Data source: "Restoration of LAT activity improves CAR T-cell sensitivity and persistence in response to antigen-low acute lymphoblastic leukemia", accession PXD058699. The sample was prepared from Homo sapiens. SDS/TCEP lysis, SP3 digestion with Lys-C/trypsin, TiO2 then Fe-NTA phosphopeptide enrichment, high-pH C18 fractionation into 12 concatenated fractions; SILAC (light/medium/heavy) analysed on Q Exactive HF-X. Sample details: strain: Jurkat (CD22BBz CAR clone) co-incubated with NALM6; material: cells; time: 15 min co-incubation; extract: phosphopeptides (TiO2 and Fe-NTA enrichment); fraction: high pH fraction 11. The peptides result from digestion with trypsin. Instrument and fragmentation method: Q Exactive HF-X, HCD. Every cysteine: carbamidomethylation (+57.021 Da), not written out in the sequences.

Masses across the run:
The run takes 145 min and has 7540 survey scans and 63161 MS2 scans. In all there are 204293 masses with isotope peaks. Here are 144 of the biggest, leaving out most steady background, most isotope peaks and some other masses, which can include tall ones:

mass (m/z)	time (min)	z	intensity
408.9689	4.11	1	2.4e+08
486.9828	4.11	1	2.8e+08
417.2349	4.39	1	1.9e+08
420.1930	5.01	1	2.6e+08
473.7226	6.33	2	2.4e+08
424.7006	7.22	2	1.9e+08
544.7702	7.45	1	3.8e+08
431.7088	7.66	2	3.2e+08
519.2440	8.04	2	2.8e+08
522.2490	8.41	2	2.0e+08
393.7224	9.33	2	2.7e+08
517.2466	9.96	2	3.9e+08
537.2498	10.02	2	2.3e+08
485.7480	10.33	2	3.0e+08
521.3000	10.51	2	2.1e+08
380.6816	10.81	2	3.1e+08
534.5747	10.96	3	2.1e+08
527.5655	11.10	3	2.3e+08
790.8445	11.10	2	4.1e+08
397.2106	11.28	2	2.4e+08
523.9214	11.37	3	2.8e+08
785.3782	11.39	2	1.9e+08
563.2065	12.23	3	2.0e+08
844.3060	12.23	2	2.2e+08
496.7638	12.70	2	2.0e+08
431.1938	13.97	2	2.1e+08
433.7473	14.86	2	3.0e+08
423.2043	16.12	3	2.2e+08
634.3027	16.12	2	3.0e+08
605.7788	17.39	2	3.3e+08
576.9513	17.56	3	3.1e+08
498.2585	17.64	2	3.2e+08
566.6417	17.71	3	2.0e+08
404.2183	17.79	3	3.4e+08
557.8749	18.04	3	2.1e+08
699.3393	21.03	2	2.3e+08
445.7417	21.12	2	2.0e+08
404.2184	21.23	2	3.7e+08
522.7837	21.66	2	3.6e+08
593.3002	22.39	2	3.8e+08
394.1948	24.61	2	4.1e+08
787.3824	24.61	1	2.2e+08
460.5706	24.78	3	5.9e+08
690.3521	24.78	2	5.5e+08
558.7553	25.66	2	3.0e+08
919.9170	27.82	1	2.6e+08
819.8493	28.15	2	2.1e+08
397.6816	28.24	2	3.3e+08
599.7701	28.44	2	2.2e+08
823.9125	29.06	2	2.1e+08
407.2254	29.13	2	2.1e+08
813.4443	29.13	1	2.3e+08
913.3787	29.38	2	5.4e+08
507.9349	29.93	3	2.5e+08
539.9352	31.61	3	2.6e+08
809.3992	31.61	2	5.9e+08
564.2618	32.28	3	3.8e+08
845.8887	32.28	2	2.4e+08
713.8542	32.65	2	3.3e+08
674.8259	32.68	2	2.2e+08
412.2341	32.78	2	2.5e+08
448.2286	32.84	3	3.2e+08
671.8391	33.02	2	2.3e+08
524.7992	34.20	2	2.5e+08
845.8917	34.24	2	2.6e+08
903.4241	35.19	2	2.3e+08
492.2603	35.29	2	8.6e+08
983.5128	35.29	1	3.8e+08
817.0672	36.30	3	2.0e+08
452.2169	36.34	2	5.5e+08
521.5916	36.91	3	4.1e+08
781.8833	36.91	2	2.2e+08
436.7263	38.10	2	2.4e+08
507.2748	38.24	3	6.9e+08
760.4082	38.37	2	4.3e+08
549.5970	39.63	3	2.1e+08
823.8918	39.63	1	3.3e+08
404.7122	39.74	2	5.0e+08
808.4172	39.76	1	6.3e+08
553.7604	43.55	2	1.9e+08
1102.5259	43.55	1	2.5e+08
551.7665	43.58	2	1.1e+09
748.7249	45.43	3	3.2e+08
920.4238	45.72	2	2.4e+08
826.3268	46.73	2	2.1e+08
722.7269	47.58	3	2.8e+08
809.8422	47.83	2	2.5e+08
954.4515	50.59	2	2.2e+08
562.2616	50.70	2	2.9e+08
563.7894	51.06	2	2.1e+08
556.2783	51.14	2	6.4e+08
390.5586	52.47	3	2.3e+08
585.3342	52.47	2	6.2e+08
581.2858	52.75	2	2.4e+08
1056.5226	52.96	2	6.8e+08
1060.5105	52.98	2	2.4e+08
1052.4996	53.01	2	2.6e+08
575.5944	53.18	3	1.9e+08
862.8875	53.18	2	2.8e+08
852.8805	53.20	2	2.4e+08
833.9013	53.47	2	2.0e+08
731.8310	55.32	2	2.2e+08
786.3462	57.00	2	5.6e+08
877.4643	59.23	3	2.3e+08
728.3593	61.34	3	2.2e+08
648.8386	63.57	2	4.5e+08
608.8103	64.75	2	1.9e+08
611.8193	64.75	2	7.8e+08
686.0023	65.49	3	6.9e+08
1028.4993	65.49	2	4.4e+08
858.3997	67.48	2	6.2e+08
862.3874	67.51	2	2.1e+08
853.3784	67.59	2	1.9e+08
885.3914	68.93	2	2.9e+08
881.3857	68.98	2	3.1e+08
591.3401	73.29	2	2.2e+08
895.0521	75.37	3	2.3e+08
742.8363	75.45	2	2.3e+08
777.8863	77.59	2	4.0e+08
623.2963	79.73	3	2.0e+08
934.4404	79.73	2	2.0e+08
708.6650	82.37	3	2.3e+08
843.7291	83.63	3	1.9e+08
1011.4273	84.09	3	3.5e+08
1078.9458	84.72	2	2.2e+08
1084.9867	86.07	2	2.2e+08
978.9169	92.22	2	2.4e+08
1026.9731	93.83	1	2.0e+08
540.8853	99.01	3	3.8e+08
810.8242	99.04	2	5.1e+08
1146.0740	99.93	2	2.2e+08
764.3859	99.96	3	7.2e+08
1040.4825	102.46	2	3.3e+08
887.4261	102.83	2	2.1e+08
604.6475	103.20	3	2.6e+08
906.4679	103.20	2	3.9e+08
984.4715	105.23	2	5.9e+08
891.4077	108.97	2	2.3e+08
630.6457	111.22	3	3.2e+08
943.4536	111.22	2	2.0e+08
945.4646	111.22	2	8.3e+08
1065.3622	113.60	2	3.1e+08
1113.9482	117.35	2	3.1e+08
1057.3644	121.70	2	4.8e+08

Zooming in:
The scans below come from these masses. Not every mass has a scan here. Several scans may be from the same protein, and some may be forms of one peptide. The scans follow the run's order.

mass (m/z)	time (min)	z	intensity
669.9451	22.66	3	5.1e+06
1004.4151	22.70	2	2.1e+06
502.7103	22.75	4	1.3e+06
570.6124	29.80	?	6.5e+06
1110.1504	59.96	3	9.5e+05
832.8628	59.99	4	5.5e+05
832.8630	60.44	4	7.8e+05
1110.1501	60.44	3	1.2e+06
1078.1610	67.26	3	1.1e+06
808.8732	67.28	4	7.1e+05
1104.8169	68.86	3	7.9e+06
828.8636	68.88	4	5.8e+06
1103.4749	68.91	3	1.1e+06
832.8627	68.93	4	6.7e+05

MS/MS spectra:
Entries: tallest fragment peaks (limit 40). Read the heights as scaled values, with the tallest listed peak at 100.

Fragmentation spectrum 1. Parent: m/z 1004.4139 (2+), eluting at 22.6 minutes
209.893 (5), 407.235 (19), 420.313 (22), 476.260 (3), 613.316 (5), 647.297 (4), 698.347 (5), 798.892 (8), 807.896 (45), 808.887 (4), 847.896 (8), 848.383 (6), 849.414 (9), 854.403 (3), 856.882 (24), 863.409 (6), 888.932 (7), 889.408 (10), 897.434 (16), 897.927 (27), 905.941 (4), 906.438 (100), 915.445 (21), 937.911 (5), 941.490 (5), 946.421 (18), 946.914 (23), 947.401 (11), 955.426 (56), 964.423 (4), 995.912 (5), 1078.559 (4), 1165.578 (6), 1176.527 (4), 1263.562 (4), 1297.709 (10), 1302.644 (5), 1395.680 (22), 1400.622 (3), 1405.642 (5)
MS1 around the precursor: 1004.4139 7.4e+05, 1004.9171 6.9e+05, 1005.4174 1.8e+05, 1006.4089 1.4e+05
Annotation:
y3+ 407.235
y4-H3PO4+ 476.260
y5-H3PO4+ 613.316
b6-H3PO4+ 647.297
y14-H3PO4++ 807.896
y14-NH3++ 848.383
y14++ 856.882
y8-H3PO4+ 941.490
y15++ 947.401
p-H3PO4++ 955.426
p-NH3++ 995.912
y9-H3PO4+ 1078.559
y10-H3PO4+ 1165.578
y9+ 1176.527
y10+ 1263.562
y11-H3PO4+ 1302.644
y11+ 1400.622
Top hit: NT[+79.9663]PSQHSHSIQHS[+79.9663]PER[+6.0201]
Assignment confidence: 98%

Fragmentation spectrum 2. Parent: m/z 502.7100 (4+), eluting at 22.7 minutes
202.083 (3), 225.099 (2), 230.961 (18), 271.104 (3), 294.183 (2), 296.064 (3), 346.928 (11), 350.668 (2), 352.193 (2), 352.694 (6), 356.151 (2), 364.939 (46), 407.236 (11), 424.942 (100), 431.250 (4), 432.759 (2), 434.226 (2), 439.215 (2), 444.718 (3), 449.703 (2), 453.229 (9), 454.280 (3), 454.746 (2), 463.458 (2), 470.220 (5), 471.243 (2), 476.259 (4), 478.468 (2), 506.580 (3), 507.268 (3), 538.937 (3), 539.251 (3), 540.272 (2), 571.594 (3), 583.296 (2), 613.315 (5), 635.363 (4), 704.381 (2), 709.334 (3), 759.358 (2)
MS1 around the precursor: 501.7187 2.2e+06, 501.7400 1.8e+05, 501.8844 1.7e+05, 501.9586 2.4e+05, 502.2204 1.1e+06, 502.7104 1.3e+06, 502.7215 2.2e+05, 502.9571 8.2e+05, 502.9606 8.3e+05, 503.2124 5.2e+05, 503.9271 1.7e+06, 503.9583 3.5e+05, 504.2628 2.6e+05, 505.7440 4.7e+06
Annotation:
b2+ 296.064
y5++ 356.151
y3+ 407.236
y4-H3PO4+ 476.259
y14+++ 571.594
y10-H3PO4++ 583.296
y5-H3PO4+ 613.315
Top hit: NT[+79.9663]PSQHSHSIQHS[+79.9663]PER[+6.0201]
Assignment confidence: 80%
Alternatives: NTPS[+79.9663]QHSHSIQHS[+79.9663]PER[+6.0201] (confidence 5%)
The peaks do not settle the modification site.

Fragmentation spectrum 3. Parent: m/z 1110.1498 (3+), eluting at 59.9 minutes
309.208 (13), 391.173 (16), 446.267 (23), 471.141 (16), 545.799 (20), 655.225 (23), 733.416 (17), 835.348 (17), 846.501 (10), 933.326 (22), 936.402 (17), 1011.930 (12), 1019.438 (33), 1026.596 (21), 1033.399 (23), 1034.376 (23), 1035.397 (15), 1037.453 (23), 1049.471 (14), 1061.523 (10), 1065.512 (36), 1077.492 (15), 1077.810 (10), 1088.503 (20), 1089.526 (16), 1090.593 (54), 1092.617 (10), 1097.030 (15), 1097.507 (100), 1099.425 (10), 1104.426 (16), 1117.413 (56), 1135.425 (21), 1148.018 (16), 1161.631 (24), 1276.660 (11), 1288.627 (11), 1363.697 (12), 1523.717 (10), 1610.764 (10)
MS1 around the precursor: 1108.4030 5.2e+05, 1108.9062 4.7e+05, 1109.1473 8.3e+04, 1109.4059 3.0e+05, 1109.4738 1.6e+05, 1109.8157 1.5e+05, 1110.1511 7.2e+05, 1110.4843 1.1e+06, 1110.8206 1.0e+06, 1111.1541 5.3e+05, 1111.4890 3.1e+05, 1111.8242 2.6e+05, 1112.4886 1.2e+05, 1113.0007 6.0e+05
Annotation:
y3+ 309.208
b4-H3PO4+ 391.173
y4+ 446.267
b4-H2O+ 471.141
y10++ 545.799
b6-H3PO4+ 655.225
y7+ 733.416
y8+ 846.501
b9-H3PO4+ 936.402
y10-CH4SO+ 1026.596
b9+ 1034.376
b10-H3PO4+ 1037.453
y21-CH4SO++ 1065.512
p-H3PO4+++ 1077.492
y21-H2O++ 1088.503
y10+ 1090.593
y21++ 1097.507
b10-H2O+ 1117.413
b10+ 1135.425
y22++ 1148.018
y11+ 1161.631
y12+ 1276.660
y25++ 1288.627
y13+ 1363.697
y14+ 1523.717
y15+ 1610.764
Top hit: SPHS[+79.9663]PS[+79.9663]PIATPPSQSSSCSDAPM[+15.9949]LSTVHSAK[+4.0251]
Assignment confidence: 75%
Alternatives: S[+79.9663]PHSPS[+79.9663]PIATPPSQSSSCSDAPM[+15.9949]LSTVHSAK[+4.0251] (confidence 10%)
The peaks do not settle the modification site.

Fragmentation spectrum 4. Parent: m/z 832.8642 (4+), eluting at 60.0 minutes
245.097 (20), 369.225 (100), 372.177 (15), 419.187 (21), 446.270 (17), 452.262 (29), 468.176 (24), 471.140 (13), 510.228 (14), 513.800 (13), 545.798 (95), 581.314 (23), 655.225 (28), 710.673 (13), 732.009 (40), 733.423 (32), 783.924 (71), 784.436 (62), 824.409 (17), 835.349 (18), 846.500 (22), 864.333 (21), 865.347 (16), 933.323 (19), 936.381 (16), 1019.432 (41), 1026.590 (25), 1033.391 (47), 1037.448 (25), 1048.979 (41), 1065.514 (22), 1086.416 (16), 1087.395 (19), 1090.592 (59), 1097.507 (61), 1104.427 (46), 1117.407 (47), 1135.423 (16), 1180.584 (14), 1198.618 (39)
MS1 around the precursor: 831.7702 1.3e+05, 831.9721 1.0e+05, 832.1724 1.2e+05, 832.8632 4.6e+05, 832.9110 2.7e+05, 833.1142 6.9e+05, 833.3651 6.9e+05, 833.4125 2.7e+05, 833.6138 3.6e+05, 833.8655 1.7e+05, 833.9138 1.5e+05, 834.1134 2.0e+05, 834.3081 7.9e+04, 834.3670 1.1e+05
Annotation:
PM[+15.9949] internal 245.097
y4+ 446.270
b4-H3PO4+ 471.140
y10-CH4SO++ 513.800
y10++ 545.798
y11++ 581.314
b6-H3PO4+ 655.225
y21+++ 732.009
y7+ 733.423
y8+ 846.500
y10-CH4SO+ 1026.590
b10-H3PO4+ 1037.448
y20++ 1048.979
y21-CH4SO++ 1065.514
y10+ 1090.592
y21++ 1097.507
b10-H2O+ 1117.407
b10+ 1135.423
Top hit: S[+79.9663]PHS[+79.9663]PSPIATPPSQSSSCSDAPM[+15.9949]LSTVHSAK[+4.0251]
Assignment confidence: 75%
Alternatives: S[+79.9663]PHSPS[+79.9663]PIATPPSQSSSCSDAPM[+15.9949]LSTVHSAK[+4.0251] (confidence 10%); SPHS[+79.9663]PS[+79.9663]PIATPPSQSSSCSDAPM[+15.9949]LSTVHSAK[+4.0251] (confidence 5%)
The peaks do not settle the modification site.

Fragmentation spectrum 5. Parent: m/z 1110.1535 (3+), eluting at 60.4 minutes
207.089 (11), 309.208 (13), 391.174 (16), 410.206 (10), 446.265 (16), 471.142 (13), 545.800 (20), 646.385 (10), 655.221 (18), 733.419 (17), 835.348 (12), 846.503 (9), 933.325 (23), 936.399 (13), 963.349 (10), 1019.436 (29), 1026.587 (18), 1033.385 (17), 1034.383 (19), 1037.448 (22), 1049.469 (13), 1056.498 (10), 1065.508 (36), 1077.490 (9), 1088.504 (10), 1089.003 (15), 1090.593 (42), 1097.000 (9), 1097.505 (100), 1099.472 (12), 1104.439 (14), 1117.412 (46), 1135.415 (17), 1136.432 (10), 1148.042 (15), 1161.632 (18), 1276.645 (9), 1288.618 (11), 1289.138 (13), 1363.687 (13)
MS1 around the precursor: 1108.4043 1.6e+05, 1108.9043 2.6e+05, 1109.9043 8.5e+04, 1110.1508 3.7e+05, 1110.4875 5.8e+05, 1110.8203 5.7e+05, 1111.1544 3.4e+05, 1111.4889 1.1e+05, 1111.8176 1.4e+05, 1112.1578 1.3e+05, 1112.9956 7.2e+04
Annotation:
y3+ 309.208
b4-H3PO4+ 391.174
PPSQ internal 410.206
y4+ 446.265
b4-H2O+ 471.142
y10++ 545.800
y6+ 646.385
b6-H3PO4+ 655.221
y7+ 733.419
y8+ 846.503
b9-H3PO4+ 936.399
b8+ 963.349
y10-CH4SO+ 1026.587
b9+ 1034.383
b10-H3PO4+ 1037.448
y21-CH4SO++ 1065.508
p-H3PO4+++ 1077.490
y21-H2O++ 1088.504
y21-NH3++ 1089.003
y10+ 1090.593
y21++ 1097.505
b10-H2O+ 1117.412
b10+ 1135.415
y22++ 1148.042
y11+ 1161.632
y12+ 1276.645
y25++ 1288.618
y13+ 1363.687
Top hit: SPHS[+79.9663]PS[+79.9663]PIATPPSQSSSCSDAPM[+15.9949]LSTVHSAK[+4.0251]
Assignment confidence: 75%
Alternatives: S[+79.9663]PHSPS[+79.9663]PIATPPSQSSSCSDAPM[+15.9949]LSTVHSAK[+4.0251] (confidence 10%)
The peaks do not settle the modification site.

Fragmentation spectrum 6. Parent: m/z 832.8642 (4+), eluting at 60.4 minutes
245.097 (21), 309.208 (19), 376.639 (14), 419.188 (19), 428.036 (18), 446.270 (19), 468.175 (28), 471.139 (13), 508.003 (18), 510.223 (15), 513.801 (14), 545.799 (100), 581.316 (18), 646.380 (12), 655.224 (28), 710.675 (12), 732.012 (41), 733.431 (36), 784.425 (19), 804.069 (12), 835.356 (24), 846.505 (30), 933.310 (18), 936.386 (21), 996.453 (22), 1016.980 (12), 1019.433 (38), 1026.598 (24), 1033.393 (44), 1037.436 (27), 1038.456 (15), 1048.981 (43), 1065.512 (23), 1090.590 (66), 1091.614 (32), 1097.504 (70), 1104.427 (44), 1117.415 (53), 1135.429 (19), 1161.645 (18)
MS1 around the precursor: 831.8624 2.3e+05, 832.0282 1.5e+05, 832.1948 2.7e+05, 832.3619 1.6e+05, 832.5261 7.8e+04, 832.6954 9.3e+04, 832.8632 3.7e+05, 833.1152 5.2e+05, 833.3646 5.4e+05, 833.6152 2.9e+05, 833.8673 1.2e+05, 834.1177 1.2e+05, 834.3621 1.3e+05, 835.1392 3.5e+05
Annotation:
PM[+15.9949] internal 245.097
y3+ 309.208
b7-H3PO4++ 376.639
y4+ 446.270
b4-H3PO4+ 471.139
y10-CH4SO++ 513.801
y10++ 545.799
y11++ 581.316
y6+ 646.380
b6-H3PO4+ 655.224
y21+++ 732.012
y8+ 846.505
b9-H3PO4+ 936.386
y20-CH4SO++ 1016.980
y10-CH4SO+ 1026.598
b10-H3PO4+ 1037.436
y20++ 1048.981
y21-CH4SO++ 1065.512
y10+ 1090.590
y21++ 1097.504
b10-H2O+ 1117.415
b10+ 1135.429
y11+ 1161.645
Top hit: S[+79.9663]PHS[+79.9663]PSPIATPPSQSSSCSDAPM[+15.9949]LSTVHSAK[+4.0251]
Assignment confidence: 75%
Alternatives: S[+79.9663]PHSPS[+79.9663]PIATPPSQSSSCSDAPM[+15.9949]LSTVHSAK[+4.0251] (confidence 10%); SPHS[+79.9663]PS[+79.9663]PIATPPSQSSSCSDAPM[+15.9949]LSTVHSAK[+4.0251] (confidence 5%)
The peaks do not settle the modification site.

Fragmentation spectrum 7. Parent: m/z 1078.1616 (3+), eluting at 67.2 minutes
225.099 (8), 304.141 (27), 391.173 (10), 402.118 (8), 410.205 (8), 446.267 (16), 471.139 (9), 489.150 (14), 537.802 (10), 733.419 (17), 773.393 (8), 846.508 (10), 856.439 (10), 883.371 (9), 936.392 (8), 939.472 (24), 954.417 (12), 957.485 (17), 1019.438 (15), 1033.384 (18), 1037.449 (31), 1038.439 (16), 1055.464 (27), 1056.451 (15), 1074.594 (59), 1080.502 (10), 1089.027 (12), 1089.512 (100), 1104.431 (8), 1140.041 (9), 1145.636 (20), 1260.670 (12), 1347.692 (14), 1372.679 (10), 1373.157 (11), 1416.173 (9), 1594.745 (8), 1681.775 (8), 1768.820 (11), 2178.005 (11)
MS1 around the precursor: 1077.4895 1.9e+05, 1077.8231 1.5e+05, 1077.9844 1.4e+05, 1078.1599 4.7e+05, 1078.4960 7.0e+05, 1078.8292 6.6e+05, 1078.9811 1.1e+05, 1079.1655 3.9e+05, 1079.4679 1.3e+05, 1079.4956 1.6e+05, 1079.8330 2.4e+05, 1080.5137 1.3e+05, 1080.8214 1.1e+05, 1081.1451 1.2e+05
Annotation:
HS internal 225.099
b3-H3PO4+ 304.141
b4-H3PO4+ 391.173
b3+ 402.118
PPSQ internal 410.205
y4+ 446.267
b4-H2O+ 471.139
b4+ 489.150
y10++ 537.802
y7+ 733.419
y8+ 846.508
b9-H3PO4+ 856.439
b8+ 883.371
b9-H2O+ 936.392
b9+ 954.417
b10-H3PO4+ 957.485
b10-H2O+ 1037.449
b10+ 1055.464
y10+ 1074.594
y21-H2O++ 1080.502
y21++ 1089.512
y22++ 1140.041
y11+ 1145.636
y12+ 1260.670
y13+ 1347.692
y27++ 1372.679
y28++ 1416.173
y15+ 1594.745
y16+ 1681.775
y17+ 1768.820
y21+ 2178.005
Top hit: S[+79.9663]PHSPSPIATPPSQSSSCSDAPMLSTVHSAK[+4.0251]
Assignment confidence: 95%

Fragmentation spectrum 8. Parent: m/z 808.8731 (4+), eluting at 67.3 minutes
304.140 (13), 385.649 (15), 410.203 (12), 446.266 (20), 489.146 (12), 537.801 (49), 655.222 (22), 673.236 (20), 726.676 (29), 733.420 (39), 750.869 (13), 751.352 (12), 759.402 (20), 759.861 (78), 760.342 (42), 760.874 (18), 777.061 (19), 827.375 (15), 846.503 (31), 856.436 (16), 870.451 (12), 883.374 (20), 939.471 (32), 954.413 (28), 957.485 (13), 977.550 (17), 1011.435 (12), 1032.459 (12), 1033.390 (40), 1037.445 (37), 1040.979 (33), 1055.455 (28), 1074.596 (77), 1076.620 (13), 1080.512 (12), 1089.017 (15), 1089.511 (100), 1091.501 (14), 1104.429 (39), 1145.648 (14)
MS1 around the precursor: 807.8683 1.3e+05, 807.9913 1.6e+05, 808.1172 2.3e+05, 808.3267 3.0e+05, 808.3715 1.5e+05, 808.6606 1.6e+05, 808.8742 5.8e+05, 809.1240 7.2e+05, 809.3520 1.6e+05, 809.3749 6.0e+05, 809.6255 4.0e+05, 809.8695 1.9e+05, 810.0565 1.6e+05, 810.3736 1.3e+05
The same neutral mass as scan 7, at another charge and at about the same time. A modification may sit on another residue here, which would move the fragments between the two sites. The peaks in common include scan 7's b10+, y4+, y7+, y8+, y10+, y10++, y11+ and y21++.
Annotation:
b3-H2O+ 304.140
b7++ 385.649
PPSQ internal 410.203
y4+ 446.266
b4+ 489.146
y10++ 537.801
b6-H2O+ 655.222
b6+ 673.236
y21+++ 726.676
y7+ 733.420
y8+ 846.503
b9-H3PO4+ 856.436
b8+ 883.374
b9+ 954.413
b10-H3PO4+ 957.485
y9+ 977.550
y20-NH3++ 1032.459
b10-H2O+ 1037.445
y20++ 1040.979
b10+ 1055.455
y10+ 1074.596
y21-H2O++ 1080.512
y21++ 1089.511
y11+ 1145.648
Top hit: SPHS[+79.9663]PSPIATPPSQSSSCSDAPMLSTVHSAK[+4.0251]
Assignment confidence: 55%
Alternatives: S[+79.9663]PHSPSPIATPPSQSSSCSDAPMLSTVHSAK[+4.0251] (confidence 30%); SPHSPS[+79.9663]PIATPPSQSSSCSDAPMLSTVHSAK[+4.0251] (confidence 5%)
The peaks do not settle the modification site.

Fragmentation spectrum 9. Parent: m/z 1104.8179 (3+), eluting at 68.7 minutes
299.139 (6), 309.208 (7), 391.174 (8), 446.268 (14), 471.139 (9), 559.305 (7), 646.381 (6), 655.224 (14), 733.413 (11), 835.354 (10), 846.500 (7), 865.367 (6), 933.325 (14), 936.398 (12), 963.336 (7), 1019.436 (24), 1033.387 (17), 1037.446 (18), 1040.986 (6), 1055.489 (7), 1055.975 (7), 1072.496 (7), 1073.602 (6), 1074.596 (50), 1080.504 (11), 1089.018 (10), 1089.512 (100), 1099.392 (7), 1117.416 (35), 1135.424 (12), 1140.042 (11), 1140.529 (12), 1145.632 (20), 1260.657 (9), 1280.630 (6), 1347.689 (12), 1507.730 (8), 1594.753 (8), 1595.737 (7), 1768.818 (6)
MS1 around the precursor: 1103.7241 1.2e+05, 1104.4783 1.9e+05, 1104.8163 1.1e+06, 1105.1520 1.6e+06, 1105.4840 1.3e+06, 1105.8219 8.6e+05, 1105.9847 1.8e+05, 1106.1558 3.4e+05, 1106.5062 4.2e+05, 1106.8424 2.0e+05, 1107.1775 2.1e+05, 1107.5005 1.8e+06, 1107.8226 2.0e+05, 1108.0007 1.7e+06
Compared with scan 7, this peptide measures about 79.97 Da heavier. Recurring here: that scan's y10+, y11+, y12+, y13+, y15+, y17+, y21++ and y22++. Shifted by that mass: scan 7's b8+ to 963.336, b10+ to 1135.424.
Annotation:
y3+ 309.208
b4-H3PO4+ 391.174
y4+ 446.268
b4-H2O+ 471.139
y6+ 646.381
b6-H3PO4+ 655.224
y7+ 733.413
y8+ 846.500
b8-H3PO4+ 865.367
b9-H3PO4+ 936.398
b8+ 963.336
b10-H3PO4+ 1037.446
y20++ 1040.986
y10+ 1074.596
y21-H2O++ 1080.504
y21++ 1089.512
b10-H2O+ 1117.416
b10+ 1135.424
y22++ 1140.042
y11+ 1145.632
y12+ 1260.657
y25++ 1280.630
y13+ 1347.689
y14+ 1507.730
y15+ 1594.753
y17+ 1768.818
Top hit: SPHS[+79.9663]PS[+79.9663]PIATPPSQSSSCSDAPMLSTVHSAK[+4.0251]
Assignment confidence: 65%
Alternatives: S[+79.9663]PHSPS[+79.9663]PIATPPSQSSSCSDAPMLSTVHSAK[+4.0251] (confidence 25%); S[+79.9663]PHS[+79.9663]PSPIATPPSQSSSCSDAPMLSTVHSAK[+4.0251] (confidence 5%)
The peaks do not settle the modification site.

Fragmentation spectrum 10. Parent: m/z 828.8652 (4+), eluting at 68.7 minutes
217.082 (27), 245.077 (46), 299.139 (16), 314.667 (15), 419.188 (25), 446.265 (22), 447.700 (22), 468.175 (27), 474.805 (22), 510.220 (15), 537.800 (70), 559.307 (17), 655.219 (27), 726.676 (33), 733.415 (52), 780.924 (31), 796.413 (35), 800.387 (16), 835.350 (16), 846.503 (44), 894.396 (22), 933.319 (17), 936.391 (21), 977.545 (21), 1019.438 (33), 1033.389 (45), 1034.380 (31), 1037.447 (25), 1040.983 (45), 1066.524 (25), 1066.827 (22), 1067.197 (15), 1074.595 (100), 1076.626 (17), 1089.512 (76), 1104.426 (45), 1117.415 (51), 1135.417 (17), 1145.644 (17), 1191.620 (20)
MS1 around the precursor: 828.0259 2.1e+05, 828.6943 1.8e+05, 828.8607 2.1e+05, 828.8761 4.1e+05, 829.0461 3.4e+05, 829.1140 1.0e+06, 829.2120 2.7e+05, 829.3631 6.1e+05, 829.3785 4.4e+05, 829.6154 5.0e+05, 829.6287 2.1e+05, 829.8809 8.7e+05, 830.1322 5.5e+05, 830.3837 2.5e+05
Annotation:
y4+ 446.265
y10++ 537.800
b6-H3PO4+ 655.219
y21+++ 726.676
y7+ 733.415
y8+ 846.503
b9-H3PO4+ 936.391
y9+ 977.545
b9+ 1034.380
b10-H3PO4+ 1037.447
y20++ 1040.983
y10+ 1074.595
y21++ 1089.512
b10-H2O+ 1117.415
b10+ 1135.417
y11+ 1145.644
Top hit: S[+79.9663]PHS[+79.9663]PSPIATPPSQSSSCSDAPMLSTVHSAK[+4.0251]
Assignment confidence: 35%
Alternatives: SPHS[+79.9663]PS[+79.9663]PIATPPSQSSSCSDAPMLSTVHSAK[+4.0251] (confidence 30%); S[+79.9663]PHSPS[+79.9663]PIATPPSQSSSCSDAPMLSTVHSAK[+4.0251] (confidence 25%)
The peaks do not settle the modification site.

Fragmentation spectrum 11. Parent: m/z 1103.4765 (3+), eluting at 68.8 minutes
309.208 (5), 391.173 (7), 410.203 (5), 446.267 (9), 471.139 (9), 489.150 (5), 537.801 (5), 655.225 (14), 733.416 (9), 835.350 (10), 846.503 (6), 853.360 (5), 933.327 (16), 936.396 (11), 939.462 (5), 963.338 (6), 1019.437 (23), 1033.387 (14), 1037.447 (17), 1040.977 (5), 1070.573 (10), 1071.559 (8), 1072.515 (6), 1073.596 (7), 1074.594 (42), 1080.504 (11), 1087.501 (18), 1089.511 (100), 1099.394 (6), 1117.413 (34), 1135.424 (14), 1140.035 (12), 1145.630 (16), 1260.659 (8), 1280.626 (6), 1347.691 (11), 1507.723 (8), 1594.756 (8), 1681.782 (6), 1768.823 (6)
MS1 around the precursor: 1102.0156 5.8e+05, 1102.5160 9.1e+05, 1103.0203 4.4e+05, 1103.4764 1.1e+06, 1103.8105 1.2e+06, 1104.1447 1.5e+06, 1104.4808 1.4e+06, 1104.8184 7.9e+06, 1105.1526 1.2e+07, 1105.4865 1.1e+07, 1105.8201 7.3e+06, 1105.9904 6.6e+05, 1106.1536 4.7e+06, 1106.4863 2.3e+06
Annotation:
b4-H3PO4+ 391.173
PPSQ internal 410.203
b4-H2O+ 471.139
b4+ 489.150
b6-H3PO4+ 655.225
b9-H3PO4+ 936.396
b8+ 963.338
b10-H3PO4+ 1037.447
y10+ 1070.573
y21++ 1087.501
b10-H2O+ 1117.413
b10+ 1135.424
Top hit: S[+79.9663]PHSPS[+79.9663]PIATPPSQSSSCSDAPMLSTVHSAK
Assignment confidence: 30%
Alternatives: SPHS[+79.9663]PS[+79.9663]PIATPPSQSSSCSDAPMLSTVHSAK (confidence 25%)
The peaks do not settle the modification site.

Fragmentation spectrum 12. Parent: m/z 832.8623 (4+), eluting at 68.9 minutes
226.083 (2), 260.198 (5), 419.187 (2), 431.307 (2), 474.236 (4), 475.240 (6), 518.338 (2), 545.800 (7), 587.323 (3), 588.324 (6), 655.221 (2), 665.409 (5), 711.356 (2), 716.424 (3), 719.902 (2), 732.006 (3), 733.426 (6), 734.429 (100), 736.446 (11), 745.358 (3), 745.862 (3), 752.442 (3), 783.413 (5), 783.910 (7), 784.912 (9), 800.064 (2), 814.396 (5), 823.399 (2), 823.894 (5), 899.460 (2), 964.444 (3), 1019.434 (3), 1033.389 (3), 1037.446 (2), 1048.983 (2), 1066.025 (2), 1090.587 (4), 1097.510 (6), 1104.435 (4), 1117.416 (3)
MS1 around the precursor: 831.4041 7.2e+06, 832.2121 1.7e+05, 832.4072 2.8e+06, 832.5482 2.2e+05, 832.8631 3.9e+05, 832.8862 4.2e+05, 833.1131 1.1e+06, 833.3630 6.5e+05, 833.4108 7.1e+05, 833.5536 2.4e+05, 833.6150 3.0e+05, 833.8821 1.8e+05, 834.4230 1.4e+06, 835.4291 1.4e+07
Annotation:
y10++ 545.800
b6-H3PO4+ 655.221
y21+++ 732.006
y7+ 733.426
b10-H3PO4+ 1037.446
y20++ 1048.983
y10+ 1090.587
y21++ 1097.510
b10-H2O+ 1117.416
Top hit: S[+79.9663]PHSPS[+79.9663]PIATPPSQSSSCSDAPM[+15.9949]LSTVHSAK[+4.0251]
Assignment confidence: 20%
Alternatives: S[+79.9663]PHS[+79.9663]PSPIATPPSQSSSCSDAPM[+15.9949]LSTVHSAK[+4.0251] (confidence 20%); SPHS[+79.9663]PS[+79.9663]PIATPPSQSSSCSDAPM[+15.9949]LSTVHSAK[+4.0251] (confidence 15%)
The peaks do not settle the modification site.

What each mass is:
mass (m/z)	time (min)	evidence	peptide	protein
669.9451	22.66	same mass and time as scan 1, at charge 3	NT[+79.9663]PSQHSHSIQHS[+79.9663]PER[+6.0201]	BCLAF1
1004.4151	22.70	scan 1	NT[+79.9663]PSQHSHSIQHS[+79.9663]PER[+6.0201]	BCLAF1
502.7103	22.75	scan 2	NT[+79.9663]PSQHSHSIQHS[+79.9663]PER[+6.0201] (site uncertain)	BCLAF1
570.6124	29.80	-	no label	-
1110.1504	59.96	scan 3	SPHS[+79.9663]PS[+79.9663]PIATPPSQSSSCSDAPM[+15.9949]LSTVHSAK[+4.0251] (site uncertain)	BCLAF1
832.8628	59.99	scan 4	S[+79.9663]PHS[+79.9663]PSPIATPPSQSSSCSDAPM[+15.9949]LSTVHSAK[+4.0251] (site uncertain)	BCLAF1
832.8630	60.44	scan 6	S[+79.9663]PHS[+79.9663]PSPIATPPSQSSSCSDAPM[+15.9949]LSTVHSAK[+4.0251] (site uncertain)	BCLAF1
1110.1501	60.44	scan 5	SPHS[+79.9663]PS[+79.9663]PIATPPSQSSSCSDAPM[+15.9949]LSTVHSAK[+4.0251] (site uncertain)	BCLAF1
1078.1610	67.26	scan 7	S[+79.9663]PHSPSPIATPPSQSSSCSDAPMLSTVHSAK[+4.0251]	BCLAF1
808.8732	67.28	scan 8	SPHS[+79.9663]PSPIATPPSQSSSCSDAPMLSTVHSAK[+4.0251] (site uncertain)	BCLAF1
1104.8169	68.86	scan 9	SPHS[+79.9663]PS[+79.9663]PIATPPSQSSSCSDAPMLSTVHSAK[+4.0251] (site uncertain)	BCLAF1
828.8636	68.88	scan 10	S[+79.9663]PHS[+79.9663]PSPIATPPSQSSSCSDAPMLSTVHSAK[+4.0251] (site uncertain)	BCLAF1
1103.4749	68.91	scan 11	S[+79.9663]PHSPS[+79.9663]PIATPPSQSSSCSDAPMLSTVHSAK (only a guess)	BCLAF1, if the peptide is right
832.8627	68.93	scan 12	S[+79.9663]PHSPS[+79.9663]PIATPPSQSSSCSDAPM[+15.9949]LSTVHSAK[+4.0251] (only a guess)	BCLAF1, if the peptide is right

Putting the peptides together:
- Scans 1, 2, 3, 4, 5, 6, 7, 8, 9 and 10: 2 peptides of Bcl-2-associated transcription factor 1 (BCLAF1, Q9NYF8). These scans cover residues 225-271 of its 920 residues. Scans 11 and 12 may belong here too.